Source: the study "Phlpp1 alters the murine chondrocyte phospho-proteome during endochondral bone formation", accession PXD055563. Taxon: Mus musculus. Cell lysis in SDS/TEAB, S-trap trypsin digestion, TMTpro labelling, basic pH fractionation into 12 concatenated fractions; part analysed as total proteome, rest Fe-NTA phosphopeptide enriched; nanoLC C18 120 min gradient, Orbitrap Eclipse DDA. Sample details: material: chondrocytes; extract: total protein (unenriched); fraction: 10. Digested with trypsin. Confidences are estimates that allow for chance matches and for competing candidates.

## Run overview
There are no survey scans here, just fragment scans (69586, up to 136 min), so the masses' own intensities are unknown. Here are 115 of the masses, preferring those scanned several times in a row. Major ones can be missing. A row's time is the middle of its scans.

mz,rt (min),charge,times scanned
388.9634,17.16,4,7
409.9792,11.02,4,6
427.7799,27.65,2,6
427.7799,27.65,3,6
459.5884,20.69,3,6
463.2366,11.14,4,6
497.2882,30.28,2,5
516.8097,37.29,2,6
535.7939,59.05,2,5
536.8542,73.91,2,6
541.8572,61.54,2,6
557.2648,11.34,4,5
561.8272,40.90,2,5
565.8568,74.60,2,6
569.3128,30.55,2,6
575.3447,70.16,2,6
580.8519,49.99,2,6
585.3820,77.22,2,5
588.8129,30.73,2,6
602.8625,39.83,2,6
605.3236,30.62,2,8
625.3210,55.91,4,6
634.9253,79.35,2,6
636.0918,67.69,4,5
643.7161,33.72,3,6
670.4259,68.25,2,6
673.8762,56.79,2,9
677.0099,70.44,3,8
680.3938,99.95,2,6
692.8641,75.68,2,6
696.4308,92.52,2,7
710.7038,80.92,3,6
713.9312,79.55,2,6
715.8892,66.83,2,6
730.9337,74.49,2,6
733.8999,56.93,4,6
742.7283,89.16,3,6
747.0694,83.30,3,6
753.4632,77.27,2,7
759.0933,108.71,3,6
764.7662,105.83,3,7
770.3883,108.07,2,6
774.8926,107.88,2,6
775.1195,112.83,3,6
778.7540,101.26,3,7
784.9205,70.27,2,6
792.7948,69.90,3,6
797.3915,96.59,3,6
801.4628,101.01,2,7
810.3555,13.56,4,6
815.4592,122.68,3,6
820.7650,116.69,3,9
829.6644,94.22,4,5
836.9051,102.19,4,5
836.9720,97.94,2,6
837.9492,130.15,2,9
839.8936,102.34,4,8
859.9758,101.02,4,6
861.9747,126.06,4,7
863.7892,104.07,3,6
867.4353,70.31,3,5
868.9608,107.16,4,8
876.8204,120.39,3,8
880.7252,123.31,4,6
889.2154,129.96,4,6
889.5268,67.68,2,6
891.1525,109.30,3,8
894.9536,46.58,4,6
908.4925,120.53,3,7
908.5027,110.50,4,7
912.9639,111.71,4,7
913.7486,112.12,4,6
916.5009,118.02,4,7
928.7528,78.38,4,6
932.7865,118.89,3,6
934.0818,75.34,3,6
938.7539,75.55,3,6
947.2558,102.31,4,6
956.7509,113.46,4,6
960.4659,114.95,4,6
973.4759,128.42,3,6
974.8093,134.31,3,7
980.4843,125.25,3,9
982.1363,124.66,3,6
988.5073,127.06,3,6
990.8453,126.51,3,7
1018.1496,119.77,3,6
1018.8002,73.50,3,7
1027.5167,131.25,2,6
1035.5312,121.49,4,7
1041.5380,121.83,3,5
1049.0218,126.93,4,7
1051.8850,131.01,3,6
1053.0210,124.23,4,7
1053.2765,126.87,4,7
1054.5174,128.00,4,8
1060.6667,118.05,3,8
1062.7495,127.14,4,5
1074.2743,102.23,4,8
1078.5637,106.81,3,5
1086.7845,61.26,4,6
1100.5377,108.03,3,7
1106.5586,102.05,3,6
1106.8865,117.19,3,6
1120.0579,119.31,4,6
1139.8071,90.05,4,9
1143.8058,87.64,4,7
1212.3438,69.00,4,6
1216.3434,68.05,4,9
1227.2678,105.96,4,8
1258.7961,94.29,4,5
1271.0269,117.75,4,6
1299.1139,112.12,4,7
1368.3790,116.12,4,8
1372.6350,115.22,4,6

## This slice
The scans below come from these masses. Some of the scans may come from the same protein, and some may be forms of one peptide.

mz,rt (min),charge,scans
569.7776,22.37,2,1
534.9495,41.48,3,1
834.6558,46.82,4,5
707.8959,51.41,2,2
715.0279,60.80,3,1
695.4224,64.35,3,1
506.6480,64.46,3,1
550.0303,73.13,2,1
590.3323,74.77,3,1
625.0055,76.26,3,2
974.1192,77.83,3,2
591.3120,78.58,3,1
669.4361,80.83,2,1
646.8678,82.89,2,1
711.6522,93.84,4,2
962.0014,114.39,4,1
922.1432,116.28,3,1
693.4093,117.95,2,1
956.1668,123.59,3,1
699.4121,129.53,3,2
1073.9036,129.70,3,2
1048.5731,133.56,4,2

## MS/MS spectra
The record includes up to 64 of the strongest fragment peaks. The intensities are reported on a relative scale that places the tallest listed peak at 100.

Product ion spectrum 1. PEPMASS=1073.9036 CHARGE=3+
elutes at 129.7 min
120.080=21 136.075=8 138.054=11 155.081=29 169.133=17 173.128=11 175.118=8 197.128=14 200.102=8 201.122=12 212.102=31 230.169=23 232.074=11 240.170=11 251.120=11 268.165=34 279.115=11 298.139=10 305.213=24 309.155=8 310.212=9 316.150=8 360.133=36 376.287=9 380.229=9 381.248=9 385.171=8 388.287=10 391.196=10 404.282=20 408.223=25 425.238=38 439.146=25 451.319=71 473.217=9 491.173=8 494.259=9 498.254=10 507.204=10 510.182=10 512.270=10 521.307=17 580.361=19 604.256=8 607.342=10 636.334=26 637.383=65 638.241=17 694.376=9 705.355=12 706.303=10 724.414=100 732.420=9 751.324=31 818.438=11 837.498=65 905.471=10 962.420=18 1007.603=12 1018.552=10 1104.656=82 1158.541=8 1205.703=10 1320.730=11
Peptide call: FMC[Carbamidomethyl]AQLPNPVLDSISIIDTPGILSGEK[TMTpro], probability 0.99
Source protein: EH domain-containing protein 1 (Ehd1, Q9WVK4)
Peak assignments:
| m/z | ion |
|---|---|
| 120.080 | Imm-F |
| 155.081 | int. PG |
| 169.133 | int. PV-CO |
| 173.128 | int. SI-CO |
| 197.128 | int. PV |
| 200.102 | int. AQ |
| 201.122 | int. SI |
| 212.102 | int. PN |
| 232.074 | int. C[Carbamidomethyl]A |
| 251.120 | a2 |
| 268.165 | int. PGI |
| 279.115 | b2 |
| 298.139 | int. LDS-H2O |
| 305.213 | intact tag |
| 309.155 | int. PNP |
| 310.212 | int. PVL |
| 316.150 | int. LDS |
| 360.133 | int. C[Carbamidomethyl]AQ |
| 381.248 | int. PGIL |
| 408.223 | int. PNPV |
| 425.238 | int. PVLD |
| 439.146 | b3 |
| 451.319 | y1 |
| 473.217 | int. C[Carbamidomethyl]AQL |
| 491.173 | int. MC[Carbamidomethyl]AQ |
| 510.182 | b4 |
| 512.270 | int. PVLDS |
| 521.307 | int. PNPVL |
| 580.361 | y2 |
| 636.334 | int. PNPVLD |
| 637.383 | y3 |
| 638.241 | b5 |
| 724.414 | y4 |
| 751.324 | b6 |
| 837.498 | y5 |
| 962.420 | b8 |
| 1007.603 | y7 |
| 1104.656 | y8 |
| 1158.541 | b10 |
| 1205.703 | y9 |
| 1320.730 | y10 |

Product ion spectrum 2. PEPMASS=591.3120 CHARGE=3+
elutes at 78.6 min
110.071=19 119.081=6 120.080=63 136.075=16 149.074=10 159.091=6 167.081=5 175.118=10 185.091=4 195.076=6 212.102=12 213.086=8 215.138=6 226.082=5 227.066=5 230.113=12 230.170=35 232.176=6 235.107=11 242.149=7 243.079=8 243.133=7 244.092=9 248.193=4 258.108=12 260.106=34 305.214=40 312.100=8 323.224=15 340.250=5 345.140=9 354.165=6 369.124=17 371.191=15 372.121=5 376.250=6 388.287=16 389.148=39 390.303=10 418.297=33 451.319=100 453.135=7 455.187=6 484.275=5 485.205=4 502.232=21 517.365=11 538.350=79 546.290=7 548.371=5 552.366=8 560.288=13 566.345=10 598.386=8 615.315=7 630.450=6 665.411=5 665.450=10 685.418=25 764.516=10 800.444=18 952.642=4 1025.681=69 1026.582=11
Peptide call: MQELLQTQDFSK[TMTpro], probability 0.99
Source protein: EH domain-containing protein 1 (Ehd1, Q9WVK4)
Peak assignments:
| m/z | ion |
|---|---|
| 120.080 | Imm-F |
| 212.102 | int. QT-H2O |
| 215.138 | int. EL-CO |
| 230.113 | int. QT |
| 235.107 | int. FS |
| 242.149 | int. LQ |
| 243.079 | b2-NH3 |
| 243.133 | int. EL |
| 244.092 | int. QD |
| 258.108 | int. QE |
| 260.106 | b2 |
| 305.214 | intact tag |
| 345.140 | int. TQD |
| 371.191 | int. QEL |
| 372.121 | b3-NH3 |
| 389.148 | b3 |
| 451.319 | y1 |
| 484.275 | int. QELL |
| 485.205 | b4-NH3 |
| 502.232 | b4 |
| 538.350 | y2 |
| 615.315 | b5 |
| 685.418 | y3 |
| 800.444 | y4 |

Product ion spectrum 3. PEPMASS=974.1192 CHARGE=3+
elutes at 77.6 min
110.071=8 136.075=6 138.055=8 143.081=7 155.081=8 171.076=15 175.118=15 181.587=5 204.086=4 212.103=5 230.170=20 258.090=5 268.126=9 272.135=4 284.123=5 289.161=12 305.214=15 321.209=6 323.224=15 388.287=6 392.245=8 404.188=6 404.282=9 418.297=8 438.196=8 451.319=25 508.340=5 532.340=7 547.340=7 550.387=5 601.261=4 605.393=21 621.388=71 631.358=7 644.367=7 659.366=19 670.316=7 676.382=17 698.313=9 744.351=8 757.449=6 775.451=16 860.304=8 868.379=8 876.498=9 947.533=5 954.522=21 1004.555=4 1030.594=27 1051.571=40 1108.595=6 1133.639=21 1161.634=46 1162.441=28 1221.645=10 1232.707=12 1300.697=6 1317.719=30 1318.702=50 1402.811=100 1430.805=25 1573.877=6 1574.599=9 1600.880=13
Peptide call: [TMTpro]-LEEVTAGTQLGPEEPC[Carbamidomethyl]EQEDDNR, probability 0.99
Source protein: DNA (cytosine-5)-methyltransferase 1 (Dnmt1, P13864)
Peak assignments:
| m/z | ion |
|---|---|
| 175.118 | y1 |
| 272.135 | y2-NH3 |
| 289.161 | y2 |
| 305.214 | intact tag |
| 404.188 | y3 |
| 418.297 | b1 |
| 547.340 | b2 |
| 676.382 | b3 |
| 775.451 | b4 |
| 876.498 | b5 |
| 947.533 | b6 |
| 1004.555 | b7 |
| 1162.441 | y9 |
| 1574.599 | y13 |

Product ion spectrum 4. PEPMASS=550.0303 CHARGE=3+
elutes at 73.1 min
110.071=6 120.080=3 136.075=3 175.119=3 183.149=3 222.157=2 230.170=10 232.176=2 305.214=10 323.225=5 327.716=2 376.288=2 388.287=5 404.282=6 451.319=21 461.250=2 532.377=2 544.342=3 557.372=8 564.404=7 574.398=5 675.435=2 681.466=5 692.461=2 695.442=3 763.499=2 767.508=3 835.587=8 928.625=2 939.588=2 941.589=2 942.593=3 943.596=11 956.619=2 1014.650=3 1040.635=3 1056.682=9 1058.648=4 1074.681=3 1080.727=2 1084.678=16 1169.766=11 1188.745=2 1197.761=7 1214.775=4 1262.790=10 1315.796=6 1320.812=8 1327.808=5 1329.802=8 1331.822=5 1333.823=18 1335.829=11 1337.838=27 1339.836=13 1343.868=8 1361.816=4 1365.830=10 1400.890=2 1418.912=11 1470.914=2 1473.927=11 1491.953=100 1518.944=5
Peptide call: [TMTpro]-LRPITAQLK[TMTpro], probability 0.99
Source protein: Dedicator of cytokinesis protein 7 (Dock7, Q8R1A4)
Peak assignments:
| m/z | ion |
|---|---|
| 305.214 | intact tag |
| 327.716 | b3-NH3(2+) |
| 451.319 | y1 |
| 557.372 | b2-NH3 |
| 564.404 | y2 |
| 574.398 | b2 |
| 675.435 | y3-NH3 |
| 692.461 | y3 |
| 763.499 | y4 |
| 767.508 | b4-NH3 |
| 928.625 | a6 |
| 939.588 | b6-NH3 |
| 956.619 | b6 |
| 1056.682 | a7 |
| 1074.681 | y7 |
| 1084.678 | b7 |
| 1169.766 | a8 |
| 1197.761 | b8 |

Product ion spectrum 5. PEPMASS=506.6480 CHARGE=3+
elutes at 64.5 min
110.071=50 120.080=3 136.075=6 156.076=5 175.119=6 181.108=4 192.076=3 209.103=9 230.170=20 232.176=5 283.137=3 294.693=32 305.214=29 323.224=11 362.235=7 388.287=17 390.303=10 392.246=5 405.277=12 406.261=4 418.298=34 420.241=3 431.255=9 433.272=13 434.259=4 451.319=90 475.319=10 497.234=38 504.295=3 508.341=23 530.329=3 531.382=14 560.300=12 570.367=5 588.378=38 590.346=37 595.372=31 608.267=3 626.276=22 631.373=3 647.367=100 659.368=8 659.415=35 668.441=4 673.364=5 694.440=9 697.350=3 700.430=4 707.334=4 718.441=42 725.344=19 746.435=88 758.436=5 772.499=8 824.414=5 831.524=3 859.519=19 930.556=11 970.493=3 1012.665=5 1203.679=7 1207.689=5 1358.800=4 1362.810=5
Peptide call: [TMTpro]-LGDGVIAHK[TMTpro], probability 0.99
Source protein: DNA (cytosine-5)-methyltransferase 1 (Dnmt1, P13864)
Peak assignments:
| m/z | ion |
|---|---|
| 110.071 | Imm-H |
| 181.108 | int. AH-CO |
| 209.103 | int. AH |
| 294.693 | y2(2+) |
| 305.214 | intact tag |
| 390.303 | a1 |
| 418.298 | b1 |
| 451.319 | y1 |
| 475.319 | b2 |
| 570.367 | y2-H2O |
| 588.378 | y2 |
| 590.346 | b3 |
| 647.367 | b4 |
| 659.415 | y3 |
| 718.441 | a5 |
| 746.435 | b5 |
| 772.499 | y4 |
| 831.524 | a6 |
| 859.519 | b6 |
| 930.556 | b7 |

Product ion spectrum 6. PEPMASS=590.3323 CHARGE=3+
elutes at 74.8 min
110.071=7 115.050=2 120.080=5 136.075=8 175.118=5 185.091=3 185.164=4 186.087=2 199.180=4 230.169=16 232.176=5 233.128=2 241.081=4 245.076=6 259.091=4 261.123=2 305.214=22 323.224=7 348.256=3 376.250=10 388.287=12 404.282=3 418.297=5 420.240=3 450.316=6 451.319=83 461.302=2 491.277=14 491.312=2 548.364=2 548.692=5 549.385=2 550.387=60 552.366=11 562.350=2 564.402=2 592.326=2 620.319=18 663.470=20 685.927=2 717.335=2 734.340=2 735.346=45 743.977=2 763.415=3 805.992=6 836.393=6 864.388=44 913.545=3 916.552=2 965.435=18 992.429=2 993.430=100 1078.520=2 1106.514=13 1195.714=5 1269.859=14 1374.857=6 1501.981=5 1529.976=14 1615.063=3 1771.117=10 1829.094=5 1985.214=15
Peptide call: [TMTpro]-ADEDEEIIVK[TMTpro], probability 0.99
Source protein: Vacuolar fusion protein CCZ1 homolog (Ccz1, Q8C1Y8)
Peak assignments:
| m/z | ion |
|---|---|
| 241.081 | int. EE-H2O |
| 245.076 | int. DE |
| 259.091 | int. EE |
| 305.214 | intact tag |
| 348.256 | a1 |
| 376.250 | b1 |
| 451.319 | y1 |
| 491.277 | b2 |
| 550.387 | y2 |
| 592.326 | a3 |
| 620.319 | b3 |
| 663.470 | y3 |
| 717.335 | b4-H2O |
| 735.346 | b4 |
| 836.393 | a5 |
| 864.388 | b5 |
| 965.435 | a6 |
| 993.430 | b6 |
| 1078.520 | a7 |
| 1106.514 | b7 |

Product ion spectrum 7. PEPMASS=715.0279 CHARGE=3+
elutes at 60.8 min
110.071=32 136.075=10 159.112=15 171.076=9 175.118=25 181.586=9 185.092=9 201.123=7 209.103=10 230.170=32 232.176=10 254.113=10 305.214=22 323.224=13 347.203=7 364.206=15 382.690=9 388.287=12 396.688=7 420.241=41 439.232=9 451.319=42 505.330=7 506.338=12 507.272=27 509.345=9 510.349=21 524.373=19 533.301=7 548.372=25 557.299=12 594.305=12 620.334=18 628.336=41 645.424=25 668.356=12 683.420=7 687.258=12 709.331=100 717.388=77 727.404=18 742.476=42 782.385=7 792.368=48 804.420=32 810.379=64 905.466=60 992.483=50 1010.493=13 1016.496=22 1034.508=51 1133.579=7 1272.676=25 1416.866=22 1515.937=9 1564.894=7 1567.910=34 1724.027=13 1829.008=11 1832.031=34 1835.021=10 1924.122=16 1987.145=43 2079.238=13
Peptide call: [TMTpro]-SDSDTLSVETSPSSVATR, probability 0.98
Source protein: DNA (cytosine-5)-methyltransferase 1 (Dnmt1, P13864)
Peak assignments:
| m/z | ion |
|---|---|
| 175.118 | y1 |
| 185.092 | int. SP |
| 201.123 | int. LS |
| 305.214 | intact tag |
| 347.203 | y3 |
| 507.272 | b2 |
| 533.301 | y5 |
| 594.305 | b3 |
| 620.334 | y6 |
| 709.331 | b4 |
| 717.388 | y7 |
| 782.385 | a5 |
| 792.368 | b5-H2O |
| 804.420 | y8 |
| 810.379 | b5 |
| 905.466 | y9 |
| 992.483 | b7-H2O |
| 1010.493 | b7 |
| 1016.496 | y10-H2O |
| 1034.508 | y10 |
| 1133.579 | y11 |

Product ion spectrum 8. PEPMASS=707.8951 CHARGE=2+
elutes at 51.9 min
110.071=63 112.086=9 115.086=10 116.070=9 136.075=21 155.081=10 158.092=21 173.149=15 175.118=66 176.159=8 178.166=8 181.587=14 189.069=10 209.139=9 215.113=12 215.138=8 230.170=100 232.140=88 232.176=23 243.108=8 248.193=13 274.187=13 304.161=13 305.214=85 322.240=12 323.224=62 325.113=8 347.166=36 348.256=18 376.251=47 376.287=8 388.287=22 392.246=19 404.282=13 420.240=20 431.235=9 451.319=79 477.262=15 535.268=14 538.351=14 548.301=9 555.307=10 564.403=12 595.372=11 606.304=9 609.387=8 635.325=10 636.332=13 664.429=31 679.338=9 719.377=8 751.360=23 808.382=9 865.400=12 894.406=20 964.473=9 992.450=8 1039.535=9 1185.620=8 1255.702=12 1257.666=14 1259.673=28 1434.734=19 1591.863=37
Peptide call: [TMTpro]-AMEDGGVK[TMTpro], probability 0.99
Source protein: Vacuolar fusion protein CCZ1 homolog (Ccz1, Q8C1Y8)
Peak assignments:
| m/z | ion |
|---|---|
| 305.214 | intact tag |
| 348.256 | a1 |
| 376.251 | b1 |
| 451.319 | y1 |
| 636.332 | b3 |
| 664.429 | y4 |
| 751.360 | b4 |
| 808.382 | b5 |
| 865.400 | b6 |
| 964.473 | b7 |
| 1039.535 | y7 |

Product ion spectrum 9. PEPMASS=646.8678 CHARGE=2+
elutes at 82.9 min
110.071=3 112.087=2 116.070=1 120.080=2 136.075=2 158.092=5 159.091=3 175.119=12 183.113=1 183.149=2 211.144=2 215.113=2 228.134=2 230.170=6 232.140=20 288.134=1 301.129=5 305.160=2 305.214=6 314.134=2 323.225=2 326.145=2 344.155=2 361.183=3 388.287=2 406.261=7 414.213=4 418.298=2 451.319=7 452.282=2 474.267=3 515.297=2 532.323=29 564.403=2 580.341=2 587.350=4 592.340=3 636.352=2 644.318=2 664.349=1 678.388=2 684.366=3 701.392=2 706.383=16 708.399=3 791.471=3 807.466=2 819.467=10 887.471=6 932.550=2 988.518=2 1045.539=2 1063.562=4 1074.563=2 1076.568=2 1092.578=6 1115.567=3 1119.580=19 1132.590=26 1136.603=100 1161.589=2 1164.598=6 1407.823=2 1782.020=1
Peptide call: [TMTpro]-TWNLIEGR, probability 0.99
Source protein: p21-activated protein kinase-interacting protein 1 (Pak1ip1, Q9DCE5)
Peak assignments:
| m/z | ion |
|---|---|
| 112.087 | Imm-R-NH3 |
| 158.092 | y1-NH3 |
| 159.091 | Imm-W |
| 175.119 | y1 |
| 215.113 | y2-NH3 |
| 232.140 | y2 |
| 305.214 | intact tag |
| 344.155 | y3-NH3 |
| 361.183 | y3 |
| 406.261 | b1 |
| 414.213 | int. WNL |
| 474.267 | y4 |
| 587.350 | y5 |
| 592.340 | b2 |
| 678.388 | a3 |
| 684.366 | y6-NH3 |
| 701.392 | y6 |
| 706.383 | b3 |
| 791.471 | a4 |
| 819.467 | b4 |
| 887.471 | y7 |
| 932.550 | b5 |

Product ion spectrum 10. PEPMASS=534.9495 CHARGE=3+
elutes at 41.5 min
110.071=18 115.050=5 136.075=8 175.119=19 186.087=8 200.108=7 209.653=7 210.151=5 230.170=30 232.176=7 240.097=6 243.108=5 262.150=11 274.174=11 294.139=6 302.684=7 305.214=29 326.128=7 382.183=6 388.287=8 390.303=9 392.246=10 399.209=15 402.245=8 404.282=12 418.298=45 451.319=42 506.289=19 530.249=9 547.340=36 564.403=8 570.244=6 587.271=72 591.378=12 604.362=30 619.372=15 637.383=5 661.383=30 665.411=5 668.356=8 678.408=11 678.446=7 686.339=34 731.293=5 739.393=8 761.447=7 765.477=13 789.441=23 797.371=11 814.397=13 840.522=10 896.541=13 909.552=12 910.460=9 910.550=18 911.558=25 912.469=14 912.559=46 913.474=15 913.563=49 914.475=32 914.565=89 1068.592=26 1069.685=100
Peptide call: [TMTpro]-LEGGQQVGMHSR, probability 0.99
Source protein: Serine/threonine-protein kinase Nek9 (Nek9, Q8K1R7)
Peak assignments:
| m/z | ion |
|---|---|
| 110.071 | Imm-H |
| 175.119 | y1 |
| 200.108 | y3(2+) |
| 243.108 | int. GGQ |
| 262.150 | y2 |
| 294.139 | y5(2+) |
| 305.214 | intact tag |
| 326.128 | int. GMH |
| 382.183 | y3-NH3 |
| 390.303 | a1 |
| 399.209 | y3 |
| 418.298 | b1 |
| 530.249 | y4 |
| 547.340 | b2 |
| 570.244 | y5-NH3 |
| 587.271 | y5 |
| 604.362 | b3 |
| 661.383 | b4 |
| 686.339 | y6 |
| 761.447 | a5 |
| 789.441 | b5 |
| 797.371 | y7-NH3 |
| 814.397 | y7 |

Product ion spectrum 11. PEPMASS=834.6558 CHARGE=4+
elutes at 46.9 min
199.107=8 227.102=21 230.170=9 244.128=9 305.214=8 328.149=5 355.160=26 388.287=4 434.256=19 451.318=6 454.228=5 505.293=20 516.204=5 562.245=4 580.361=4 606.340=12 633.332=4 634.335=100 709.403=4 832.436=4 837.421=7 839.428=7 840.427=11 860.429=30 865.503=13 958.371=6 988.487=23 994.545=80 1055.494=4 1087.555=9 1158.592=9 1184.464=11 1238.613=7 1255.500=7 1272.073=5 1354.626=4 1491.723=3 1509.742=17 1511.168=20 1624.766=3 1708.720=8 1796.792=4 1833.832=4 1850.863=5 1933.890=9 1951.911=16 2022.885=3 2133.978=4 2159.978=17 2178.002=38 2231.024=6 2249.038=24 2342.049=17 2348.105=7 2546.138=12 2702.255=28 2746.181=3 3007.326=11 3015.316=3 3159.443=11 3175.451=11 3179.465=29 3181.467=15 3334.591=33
Peptide call: [TMTpro]-EAEPEQVAPETPEDRDEDEREEK[TMTpro], probability 0.99
Source protein: DNA (cytosine-5)-methyltransferase 1 (Dnmt1, P13864)
Peak assignments:
| m/z | ion |
|---|---|
| 199.107 | int. TP |
| 227.102 | int. EP |
| 305.214 | intact tag |
| 328.149 | int. PET |
| 355.160 | int. PEQ |
| 434.256 | b1 |
| 451.318 | y1 |
| 454.228 | int. PEQV |
| 505.293 | b2 |
| 516.204 | int. EDRD |
| 580.361 | y2 |
| 606.340 | a3 |
| 634.335 | b3 |
| 709.403 | y3 |
| 832.436 | a5 |
| 860.429 | b5 |
| 865.503 | y4 |
| 988.487 | b6 |
| 994.545 | y5 |
| 1087.555 | b7 |
| 1158.592 | b8 |
| 1238.613 | y7 |
| 1491.723 | y9-H2O |
| 1509.742 | y9 |
| 1624.766 | y10 |
| 1833.832 | y12-NH3 |
| 1850.863 | y12 |
| 1933.890 | y13-H2O |
| 1951.911 | y13 |
| 2159.978 | y15-H2O |
| 2178.002 | y15 |
| 2231.024 | y16-H2O |
| 2249.038 | y16 |
| 2342.049 | b18 |
| 2348.105 | y17 |
| 2702.255 | y20 |

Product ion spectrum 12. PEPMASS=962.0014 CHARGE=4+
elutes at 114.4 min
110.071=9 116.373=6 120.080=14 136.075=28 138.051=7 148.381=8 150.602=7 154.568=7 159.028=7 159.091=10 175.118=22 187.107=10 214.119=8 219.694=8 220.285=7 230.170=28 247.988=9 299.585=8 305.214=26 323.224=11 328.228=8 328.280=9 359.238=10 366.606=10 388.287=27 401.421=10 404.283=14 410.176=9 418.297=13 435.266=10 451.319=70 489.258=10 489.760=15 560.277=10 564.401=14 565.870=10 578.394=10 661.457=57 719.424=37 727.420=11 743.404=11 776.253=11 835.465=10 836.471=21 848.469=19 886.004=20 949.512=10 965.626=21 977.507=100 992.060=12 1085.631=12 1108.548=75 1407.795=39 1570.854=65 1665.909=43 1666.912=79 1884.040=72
Peptide call: [TMTpro]-VSIDEEMLEVGDC[Carbamidomethyl]VSVIPDDSSK[TMTpro]PLYLAR, probability 0.90
Source protein: DNA (cytosine-5)-methyltransferase 1 (Dnmt1, P13864)
Peak assignments:
| m/z | ion |
|---|---|
| 136.075 | Imm-Y |
| 175.118 | y1 |
| 305.214 | intact tag |
| 359.238 | y3 |
| 404.283 | b1 |
| 719.424 | b4 |
| 727.420 | y10(2+) |
| 848.469 | b5 |
| 949.512 | a6 |
| 977.507 | b6 |
| 1108.548 | b7 |
| 1665.909 | y12 |
| 1666.912 | y12 iso1 |

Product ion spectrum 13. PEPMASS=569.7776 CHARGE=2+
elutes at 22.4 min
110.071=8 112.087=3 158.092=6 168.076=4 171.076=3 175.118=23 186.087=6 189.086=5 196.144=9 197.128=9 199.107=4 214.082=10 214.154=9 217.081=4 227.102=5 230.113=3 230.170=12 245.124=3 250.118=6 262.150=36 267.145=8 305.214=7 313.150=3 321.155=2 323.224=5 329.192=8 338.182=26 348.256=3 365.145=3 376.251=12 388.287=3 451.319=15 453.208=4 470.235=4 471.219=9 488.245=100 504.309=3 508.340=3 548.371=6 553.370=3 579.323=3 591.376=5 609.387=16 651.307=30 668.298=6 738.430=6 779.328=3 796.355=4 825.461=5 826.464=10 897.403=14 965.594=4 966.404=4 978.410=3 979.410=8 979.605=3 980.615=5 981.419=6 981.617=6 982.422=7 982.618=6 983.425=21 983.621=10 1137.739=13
Peptide call: [TMTpro]-AC[Carbamidomethyl]DPESR, probability 0.90
Source protein: DNA (cytosine-5)-methyltransferase 1 (Dnmt1, P13864)
Peak assignments:
| m/z | ion |
|---|---|
| 112.087 | Imm-R-NH3 |
| 158.092 | y1-NH3 |
| 175.118 | y1 |
| 245.124 | y2-NH3 |
| 262.150 | y2 |
| 305.214 | intact tag |
| 348.256 | a1 |
| 376.251 | b1 |
| 470.235 | y4-H2O |
| 471.219 | y4-NH3 |
| 488.245 | y4 |
| 651.307 | b3 |

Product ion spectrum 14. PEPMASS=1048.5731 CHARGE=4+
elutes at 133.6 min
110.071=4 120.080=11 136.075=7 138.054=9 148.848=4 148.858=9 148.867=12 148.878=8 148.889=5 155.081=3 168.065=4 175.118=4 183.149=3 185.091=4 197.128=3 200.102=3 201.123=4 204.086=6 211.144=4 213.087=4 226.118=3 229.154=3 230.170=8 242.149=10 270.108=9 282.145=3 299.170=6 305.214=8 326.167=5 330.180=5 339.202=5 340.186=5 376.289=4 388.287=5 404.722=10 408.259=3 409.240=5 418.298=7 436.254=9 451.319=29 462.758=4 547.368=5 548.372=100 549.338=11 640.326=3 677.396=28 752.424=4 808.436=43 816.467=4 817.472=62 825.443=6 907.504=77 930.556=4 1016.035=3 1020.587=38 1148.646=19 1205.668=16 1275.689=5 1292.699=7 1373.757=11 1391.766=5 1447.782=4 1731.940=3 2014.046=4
Peptide call: [TMTpro]-MLQMVLQGSVGTTVNQGPLEVAQVFLSEIPGDPK[TMTpro], probability 0.90
Source protein: Dedicator of cytokinesis protein 7 (Dock7, Q8R1A4)
Peak assignments:
| m/z | ion |
|---|---|
| 120.080 | Imm-F |
| 155.081 | int. GP |
| 183.149 | int. PL-CO |
| 185.091 | int. DP-CO |
| 200.102 | int. AQ |
| 201.123 | int. TV |
| 211.144 | int. PL |
| 213.087 | int. DP |
| 242.149 | int. LQ |
| 270.108 | int. PGD |
| 299.170 | int. LQG |
| 305.214 | intact tag |
| 340.186 | int. PLE |
| 408.259 | a1 |
| 409.240 | y5(2+) |
| 436.254 | b1 |
| 451.319 | y1 |
| 548.372 | y2 |
| 549.338 | b2 |
| 677.396 | b3 |
| 808.436 | b4 |
| 817.472 | y5 |
| 907.504 | b5 |
| 930.556 | y6 |
| 1020.587 | b6 |
| 1148.646 | b7 |
| 1205.668 | b8 |
| 1292.699 | b9 |
| 1373.757 | b10-H2O |
| 1391.766 | b10 |
| 1731.940 | b14-H2O |

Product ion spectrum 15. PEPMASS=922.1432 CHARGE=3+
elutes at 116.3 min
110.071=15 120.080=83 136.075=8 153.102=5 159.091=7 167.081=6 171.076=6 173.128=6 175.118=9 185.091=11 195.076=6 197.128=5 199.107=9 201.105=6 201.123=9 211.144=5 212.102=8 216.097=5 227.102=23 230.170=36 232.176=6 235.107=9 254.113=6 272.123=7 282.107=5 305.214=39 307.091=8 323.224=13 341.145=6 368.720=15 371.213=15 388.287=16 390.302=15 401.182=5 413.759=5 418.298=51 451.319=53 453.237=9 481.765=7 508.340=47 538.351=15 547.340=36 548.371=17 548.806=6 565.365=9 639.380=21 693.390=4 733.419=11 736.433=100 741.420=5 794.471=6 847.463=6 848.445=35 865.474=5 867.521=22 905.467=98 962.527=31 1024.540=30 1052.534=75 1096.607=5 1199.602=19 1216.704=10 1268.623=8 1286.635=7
Peptide call: [TMTpro]-LEWDGFFSTTVTNPEPMGK[TMTpro], probability 0.99
Source protein: DNA (cytosine-5)-methyltransferase 1 (Dnmt1, P13864)
Peak assignments:
| m/z | ion |
|---|---|
| 120.080 | Imm-F |
| 159.091 | Imm-W |
| 173.128 | int. TV-CO |
| 199.107 | int. PE-CO |
| 201.123 | int. TV |
| 212.102 | int. NP |
| 216.097 | int. TN |
| 227.102 | int. PE |
| 235.107 | int. FS |
| 305.214 | intact tag |
| 341.145 | int. NPE |
| 368.720 | y4(2+) |
| 390.302 | a1 |
| 418.298 | b1 |
| 451.319 | y1 |
| 481.765 | y6(2+) |
| 508.340 | y2 |
| 547.340 | b2 |
| 639.380 | y3 |
| 733.419 | b3 |
| 736.433 | y4 |
| 847.463 | y5-H2O |
| 848.445 | b4 |
| 865.474 | y5 |
| 905.467 | b5 |
| 962.527 | y6 |
| 1024.540 | a6 |
| 1052.534 | b6 |
| 1199.602 | b7 |
| 1268.623 | b8-H2O |
| 1286.635 | b8 |

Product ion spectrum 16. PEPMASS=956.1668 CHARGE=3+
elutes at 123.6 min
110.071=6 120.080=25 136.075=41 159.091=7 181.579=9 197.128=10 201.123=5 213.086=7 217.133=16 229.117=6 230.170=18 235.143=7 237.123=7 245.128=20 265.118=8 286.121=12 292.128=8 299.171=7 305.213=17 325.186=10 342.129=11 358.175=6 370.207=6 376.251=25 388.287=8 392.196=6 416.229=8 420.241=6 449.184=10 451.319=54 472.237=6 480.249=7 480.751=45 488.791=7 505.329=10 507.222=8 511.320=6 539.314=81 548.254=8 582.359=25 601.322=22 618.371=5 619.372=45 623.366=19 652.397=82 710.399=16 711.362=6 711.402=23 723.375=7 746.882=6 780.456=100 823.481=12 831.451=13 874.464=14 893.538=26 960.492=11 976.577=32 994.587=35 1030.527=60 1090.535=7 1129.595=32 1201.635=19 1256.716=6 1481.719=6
Peptide call: [TMTpro]-AYIQITYVEPFFDTYEMK[TMTpro], probability 0.99
Source protein: Dedicator of cytokinesis protein 7 (Dock7, Q8R1A4)
Peak assignments:
| m/z | ion |
|---|---|
| 120.080 | Imm-F |
| 136.075 | Imm-Y |
| 201.123 | int. VE-CO |
| 217.133 | int. PF-CO |
| 229.117 | int. VE |
| 237.123 | int. TY-CO |
| 245.128 | int. PF |
| 265.118 | int. TY |
| 305.213 | intact tag |
| 376.251 | b1 |
| 392.196 | int. PFF |
| 451.319 | y1 |
| 507.222 | int. PFFD |
| 511.320 | a2 |
| 539.314 | b2 |
| 582.359 | y2 |
| 652.397 | b3 |
| 711.402 | y3 |
| 780.456 | b4 |
| 874.464 | y4 |
| 893.538 | b5 |
| 976.577 | b6-H2O |
| 994.587 | b6 |
| 1090.535 | y6 |
| 1256.716 | b8 |
| 1481.719 | y9 |
Likely also present: [TMTpro]-SINPDEAVAYGAAVQAAILSGDK[TMTpro] (3+), giving b2 505.329, b3 619.372, y3 623.366, y4 710.399, y5 823.481, b5 831.451, b6 960.492, b9 1201.635

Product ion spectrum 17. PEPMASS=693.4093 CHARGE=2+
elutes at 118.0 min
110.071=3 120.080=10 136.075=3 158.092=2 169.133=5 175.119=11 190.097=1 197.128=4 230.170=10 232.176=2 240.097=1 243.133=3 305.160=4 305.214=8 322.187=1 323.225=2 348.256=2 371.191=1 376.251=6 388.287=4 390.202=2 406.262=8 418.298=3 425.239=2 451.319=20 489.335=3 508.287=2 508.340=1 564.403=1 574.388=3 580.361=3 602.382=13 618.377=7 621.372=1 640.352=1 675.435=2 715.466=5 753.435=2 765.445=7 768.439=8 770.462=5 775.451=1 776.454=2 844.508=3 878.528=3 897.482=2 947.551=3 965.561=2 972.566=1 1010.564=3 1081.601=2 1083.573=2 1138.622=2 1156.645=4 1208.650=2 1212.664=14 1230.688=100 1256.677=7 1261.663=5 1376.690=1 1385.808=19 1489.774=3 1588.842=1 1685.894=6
Peptide call: [TMTpro]-AIEFLSVFR, probability 0.99
Source protein: tRNA (guanine(37)-N(1))-methyltransferase (Trmt5, Q9D0C4)
Peak assignments:
| m/z | ion |
|---|---|
| 120.080 | Imm-F |
| 158.092 | y1-NH3 |
| 175.119 | y1 |
| 305.160 | y2-NH3 |
| 305.214 | intact tag |
| 322.187 | y2 |
| 348.256 | a1 |
| 376.251 | b1 |
| 390.202 | int. IEF |
| 489.335 | b2 |
| 508.287 | y4 |
| 618.377 | b3 |
| 621.372 | y5 |
| 765.445 | b4 |
| 768.439 | y6 |
| 878.528 | b5 |
| 897.482 | y7 |
| 947.551 | b6-H2O |
| 965.561 | b6 |
| 1010.564 | y8 |
| 1385.808 | precursor |

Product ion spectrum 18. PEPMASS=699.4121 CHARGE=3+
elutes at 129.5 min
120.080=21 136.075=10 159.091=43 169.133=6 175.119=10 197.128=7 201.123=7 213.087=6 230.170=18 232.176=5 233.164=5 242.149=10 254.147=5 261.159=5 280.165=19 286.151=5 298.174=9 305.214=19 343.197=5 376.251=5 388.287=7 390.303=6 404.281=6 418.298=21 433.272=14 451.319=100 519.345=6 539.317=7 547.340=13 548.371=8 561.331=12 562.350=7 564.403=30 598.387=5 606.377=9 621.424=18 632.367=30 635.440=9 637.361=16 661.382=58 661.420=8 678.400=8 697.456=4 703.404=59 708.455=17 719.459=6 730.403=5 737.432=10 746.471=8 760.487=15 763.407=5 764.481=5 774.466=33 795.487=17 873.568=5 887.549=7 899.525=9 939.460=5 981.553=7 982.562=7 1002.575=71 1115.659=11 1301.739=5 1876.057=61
Peptide call: [TMTpro]-LENILDIWSSGLK[TMTpro], probability 0.99
Source protein: Centrosomal protein POC5 (Poc5, Q9DBS8)
Peak assignments:
| m/z | ion |
|---|---|
| 159.091 | Imm-W |
| 305.214 | intact tag |
| 390.303 | a1 |
| 418.298 | b1 |
| 451.319 | y1 |
| 519.345 | a2 |
| 539.317 | y7-NH3(2+) |
| 547.340 | b2 |
| 564.403 | y2 |
| 621.424 | y3 |
| 661.382 | b3 |
| 708.455 | y4 |
| 746.471 | a4 |
| 774.466 | b4 |
| 795.487 | y5 |
| 887.549 | b5 |
| 1002.575 | b6 |
| 1115.659 | b7 |
| 1301.739 | b8 |

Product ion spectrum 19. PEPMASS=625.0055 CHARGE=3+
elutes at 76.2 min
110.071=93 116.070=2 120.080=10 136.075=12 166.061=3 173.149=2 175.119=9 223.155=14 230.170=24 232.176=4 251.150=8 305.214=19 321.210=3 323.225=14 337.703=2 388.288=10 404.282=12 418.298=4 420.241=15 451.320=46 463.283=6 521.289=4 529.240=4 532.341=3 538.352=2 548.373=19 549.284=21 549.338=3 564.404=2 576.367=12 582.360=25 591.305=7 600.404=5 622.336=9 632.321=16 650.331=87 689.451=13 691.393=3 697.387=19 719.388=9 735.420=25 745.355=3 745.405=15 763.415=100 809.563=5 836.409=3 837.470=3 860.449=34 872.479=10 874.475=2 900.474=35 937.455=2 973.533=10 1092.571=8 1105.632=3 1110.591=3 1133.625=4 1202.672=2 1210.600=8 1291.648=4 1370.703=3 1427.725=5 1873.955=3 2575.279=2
Peptide call: [TMTpro]-DETIHIYDMK[TMTpro], probability 0.99
Source protein: p21-activated protein kinase-interacting protein 1 (Pak1ip1, Q9DCE5)
Peak assignments:
| m/z | ion |
|---|---|
| 110.071 | Imm-H |
| 136.075 | Imm-Y |
| 223.155 | int. IH-CO |
| 251.150 | int. IH |
| 305.214 | intact tag |
| 420.241 | b1 |
| 451.320 | y1 |
| 521.289 | a2 |
| 529.240 | int. HIYD |
| 549.284 | b2 |
| 582.360 | y2 |
| 622.336 | a3 |
| 632.321 | b3-H2O |
| 650.331 | b3 |
| 697.387 | y3 |
| 735.420 | a4 |
| 745.405 | b4-H2O |
| 763.415 | b4 |
| 860.449 | y4 |
| 872.479 | a5 |
| 900.474 | b5 |
| 973.533 | y5 |
| 1110.591 | y6 |
| 1291.648 | b8 |

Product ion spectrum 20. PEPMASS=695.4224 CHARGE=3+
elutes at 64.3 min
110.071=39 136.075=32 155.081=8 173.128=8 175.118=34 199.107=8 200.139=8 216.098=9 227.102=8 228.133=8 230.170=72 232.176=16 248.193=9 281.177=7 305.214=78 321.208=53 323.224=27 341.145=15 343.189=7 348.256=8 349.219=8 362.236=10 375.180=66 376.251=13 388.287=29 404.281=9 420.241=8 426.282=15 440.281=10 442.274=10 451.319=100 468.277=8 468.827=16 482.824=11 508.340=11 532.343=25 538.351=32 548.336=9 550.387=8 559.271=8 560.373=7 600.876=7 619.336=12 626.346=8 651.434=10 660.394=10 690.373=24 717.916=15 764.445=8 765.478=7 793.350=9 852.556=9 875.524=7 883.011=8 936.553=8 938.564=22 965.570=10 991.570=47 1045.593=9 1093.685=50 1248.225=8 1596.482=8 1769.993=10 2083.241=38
Peptide call: [TMTpro]-K[TMTpro]NLEPENLSK[TMTpro], probability 0.99
Source protein: Microsomal triglyceride transfer protein large subunit (Mttp, O08601)
Peak assignments:
| m/z | ion |
|---|---|
| 305.214 | intact tag |
| 341.145 | int. PEN |
| 426.282 | b2(2+) |
| 451.319 | y1 |
| 482.824 | b3(2+) |
| 538.351 | y2 |
| 651.434 | y3 |
| 660.394 | b6(2+) |
| 765.478 | y4 |
| 991.570 | y6 |
| 1093.685 | b4 |

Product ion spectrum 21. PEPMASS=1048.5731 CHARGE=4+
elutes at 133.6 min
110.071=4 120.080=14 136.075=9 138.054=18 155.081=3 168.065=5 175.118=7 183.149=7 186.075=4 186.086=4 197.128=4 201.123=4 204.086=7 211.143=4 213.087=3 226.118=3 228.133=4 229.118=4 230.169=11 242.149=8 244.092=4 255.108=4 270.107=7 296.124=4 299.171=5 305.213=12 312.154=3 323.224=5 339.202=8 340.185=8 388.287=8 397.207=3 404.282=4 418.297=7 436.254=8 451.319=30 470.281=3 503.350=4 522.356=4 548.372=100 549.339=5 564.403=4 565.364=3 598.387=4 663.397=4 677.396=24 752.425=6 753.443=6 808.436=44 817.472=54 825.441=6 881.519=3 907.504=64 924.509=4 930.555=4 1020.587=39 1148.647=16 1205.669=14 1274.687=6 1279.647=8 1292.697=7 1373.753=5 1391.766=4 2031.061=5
The same precursor as scan 14 and at about the same time. Shared peaks include scan 14's b7, b8, b9, b10, y1, y2, y5 and y6.
Peptide call: [TMTpro]-MLQMVLQGSVGTTVNQGPLEVAQVFLSEIPGDPK[TMTpro], probability 0.90
Source protein: Dedicator of cytokinesis protein 7 (Dock7, Q8R1A4)
Peak assignments:
| m/z | ion |
|---|---|
| 120.080 | Imm-F |
| 155.081 | int. GP |
| 183.149 | int. PL-CO |
| 186.086 | int. QG |
| 201.123 | int. TV |
| 211.143 | int. PL |
| 213.087 | int. DP |
| 228.133 | int. QV |
| 229.118 | int. EV |
| 242.149 | int. LQ |
| 270.107 | int. PGD |
| 299.171 | int. LQG |
| 305.213 | intact tag |
| 340.185 | int. PLE |
| 397.207 | int. GPLE |
| 436.254 | b1 |
| 451.319 | y1 |
| 548.372 | y2 |
| 549.339 | b2 |
| 663.397 | y3 |
| 677.396 | b3 |
| 808.436 | b4 |
| 817.472 | y5 |
| 907.504 | b5 |
| 930.555 | y6 |
| 1020.587 | b6 |
| 1148.647 | b7 |
| 1205.669 | b8 |
| 1274.687 | b9-H2O |
| 1292.697 | b9 |
| 1373.753 | b10-H2O |
| 1391.766 | b10 |
| 2031.061 | b17-H2O |

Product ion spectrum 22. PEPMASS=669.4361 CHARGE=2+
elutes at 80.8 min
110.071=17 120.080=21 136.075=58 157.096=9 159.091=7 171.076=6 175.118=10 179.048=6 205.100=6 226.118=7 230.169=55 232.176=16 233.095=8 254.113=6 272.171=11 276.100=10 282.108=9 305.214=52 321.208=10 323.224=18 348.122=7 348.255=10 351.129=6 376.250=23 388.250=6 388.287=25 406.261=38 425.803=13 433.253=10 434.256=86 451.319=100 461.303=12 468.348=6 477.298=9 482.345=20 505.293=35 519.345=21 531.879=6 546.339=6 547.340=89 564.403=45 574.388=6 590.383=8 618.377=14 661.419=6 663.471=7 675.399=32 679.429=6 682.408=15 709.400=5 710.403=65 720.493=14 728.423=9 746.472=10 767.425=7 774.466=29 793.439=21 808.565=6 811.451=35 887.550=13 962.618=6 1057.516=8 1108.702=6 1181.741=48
Peptide call: [TMTpro]-AELGVLK[TMTpro], probability 0.99
Source protein: tRNA (guanine(37)-N(1))-methyltransferase (Trmt5, Q9D0C4) (or a close relative)
Peak assignments:
| m/z | ion |
|---|---|
| 305.214 | intact tag |
| 348.255 | a1 |
| 376.250 | b1 |
| 451.319 | y1 |
| 477.298 | a2 |
| 505.293 | b2 |
| 564.403 | y2 |
| 590.383 | a3 |
| 618.377 | b3 |
| 663.471 | y3 |
| 675.399 | b4 |
| 720.493 | y4 |
| 746.472 | a5 |
| 774.466 | b5 |
| 887.550 | b6 |
| 962.618 | y6 |

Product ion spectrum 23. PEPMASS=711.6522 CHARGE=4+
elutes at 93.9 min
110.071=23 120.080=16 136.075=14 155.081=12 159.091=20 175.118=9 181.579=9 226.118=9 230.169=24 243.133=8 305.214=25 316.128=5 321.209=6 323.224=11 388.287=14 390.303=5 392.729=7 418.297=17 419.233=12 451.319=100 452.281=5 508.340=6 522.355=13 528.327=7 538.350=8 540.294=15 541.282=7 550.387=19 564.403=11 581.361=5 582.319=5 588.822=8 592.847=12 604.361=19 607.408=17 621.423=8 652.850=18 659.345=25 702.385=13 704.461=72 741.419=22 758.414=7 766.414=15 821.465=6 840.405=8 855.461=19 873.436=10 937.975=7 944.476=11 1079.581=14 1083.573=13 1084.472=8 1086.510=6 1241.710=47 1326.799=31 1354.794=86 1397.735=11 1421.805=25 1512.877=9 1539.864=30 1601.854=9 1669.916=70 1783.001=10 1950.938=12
Peptide call: [TMTpro]-K[TMTpro]GFNEGLWEIENNPGVK[TMTpro], probability 0.99
Source protein: Hepatoma-derived growth factor-related protein 3 (Hdgfl3, Q9JMG7)
Peak assignments:
| m/z | ion |
|---|---|
| 120.080 | Imm-F |
| 155.081 | int. PG |
| 159.091 | Imm-W |
| 243.133 | int. EI |
| 305.214 | intact tag |
| 316.128 | int. WE |
| 451.319 | y1 |
| 528.327 | b4(2+) |
| 550.387 | y2 |
| 592.847 | b5(2+) |
| 607.408 | y3 |
| 704.461 | y4 |
| 1241.710 | b6 |
| 1326.799 | a7 |
| 1354.794 | b7 |
| 1669.916 | b9 |
| 1783.001 | b10 |

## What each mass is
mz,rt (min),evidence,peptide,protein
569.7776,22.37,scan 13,[TMTpro]-AC[Carbamidomethyl]DPESR,Dnmt1
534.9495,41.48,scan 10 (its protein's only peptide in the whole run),[TMTpro]-LEGGQQVGMHSR,Nek9 (rests on one peptide)
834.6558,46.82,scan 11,[TMTpro]-EAEPEQVAPETPEDRDEDEREEK[TMTpro],Dnmt1
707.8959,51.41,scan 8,[TMTpro]-AMEDGGVK[TMTpro],Ccz1
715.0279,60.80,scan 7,[TMTpro]-SDSDTLSVETSPSSVATR,Dnmt1
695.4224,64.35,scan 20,[TMTpro]-K[TMTpro]NLEPENLSK[TMTpro],Mttp
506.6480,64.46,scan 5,[TMTpro]-LGDGVIAHK[TMTpro],Dnmt1
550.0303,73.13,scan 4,[TMTpro]-LRPITAQLK[TMTpro],Dock7
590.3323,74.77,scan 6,[TMTpro]-ADEDEEIIVK[TMTpro],Ccz1
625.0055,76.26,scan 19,[TMTpro]-DETIHIYDMK[TMTpro],Pak1ip1
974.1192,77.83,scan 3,[TMTpro]-LEEVTAGTQLGPEEPC[Carbamidomethyl]EQEDDNR,Dnmt1
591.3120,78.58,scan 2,MQELLQTQDFSK[TMTpro],Ehd1
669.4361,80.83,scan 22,[TMTpro]-AELGVLK[TMTpro],Trmt5 (or a close relative)
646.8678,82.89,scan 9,[TMTpro]-TWNLIEGR,Pak1ip1
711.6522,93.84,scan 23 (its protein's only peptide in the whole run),[TMTpro]-K[TMTpro]GFNEGLWEIENNPGVK[TMTpro],Hdgfl3 (rests on one peptide)
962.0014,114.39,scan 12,[TMTpro]-VSIDEEMLEVGDC[Carbamidomethyl]VSVIPDDSSK[TMTpro]PLYLAR,Dnmt1
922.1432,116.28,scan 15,[TMTpro]-LEWDGFFSTTVTNPEPMGK[TMTpro],Dnmt1
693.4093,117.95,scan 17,[TMTpro]-AIEFLSVFR,Trmt5
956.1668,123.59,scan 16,[TMTpro]-AYIQITYVEPFFDTYEMK[TMTpro],Dock7
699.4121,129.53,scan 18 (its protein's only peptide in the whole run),[TMTpro]-LENILDIWSSGLK[TMTpro],Poc5 (rests on one peptide)
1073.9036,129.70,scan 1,FMC[Carbamidomethyl]AQLPNPVLDSISIIDTPGILSGEK[TMTpro],Ehd1
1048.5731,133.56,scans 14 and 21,[TMTpro]-MLQMVLQGSVGTTVNQGPLEVAQVFLSEIPGDPK[TMTpro],Dock7

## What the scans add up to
- Scans 1 and 2: 2 peptides of EH domain-containing protein 1 (Ehd1, Q9WVK4). These scans cover residues 136-162 and 359-370 of its 534 residues.
- Scans 3, 5, 7, 11, 12, 13 and 15: 7 peptides of DNA (cytosine-5)-methyltransferase 1 (Dnmt1, P13864). These scans cover residues 140-157, 217-239, 298-320, 753-781, 1449-1457, 1486-1492 and 1519-1537 of its 1620 residues.
- Scans 4, 14, 16 and 21: 3 peptides of Dedicator of cytokinesis protein 7 (Dock7, Q8R1A4). These scans cover residues 502-510, 1899-1916 and 2010-2043 of its 2130 residues.
- Scans 6 and 8: 2 peptides of Vacuolar fusion protein CCZ1 homolog (Ccz1, Q8C1Y8). These scans cover residues 153-160 and 421-430 of its 480 residues.
- Scans 9 and 19: 2 peptides of p21-activated protein kinase-interacting protein 1 (Pak1ip1, Q9DCE5). These scans cover residues 61-70 and 149-156 of its 382 residues.
- Scans 17 and 22: 2 peptides of tRNA (guanine(37)-N(1))-methyltransferase (Trmt5, Q9D0C4). These scans cover residues 147-153 and 385-393 of its 501 residues. 1 of the peptides could also come from a close relative.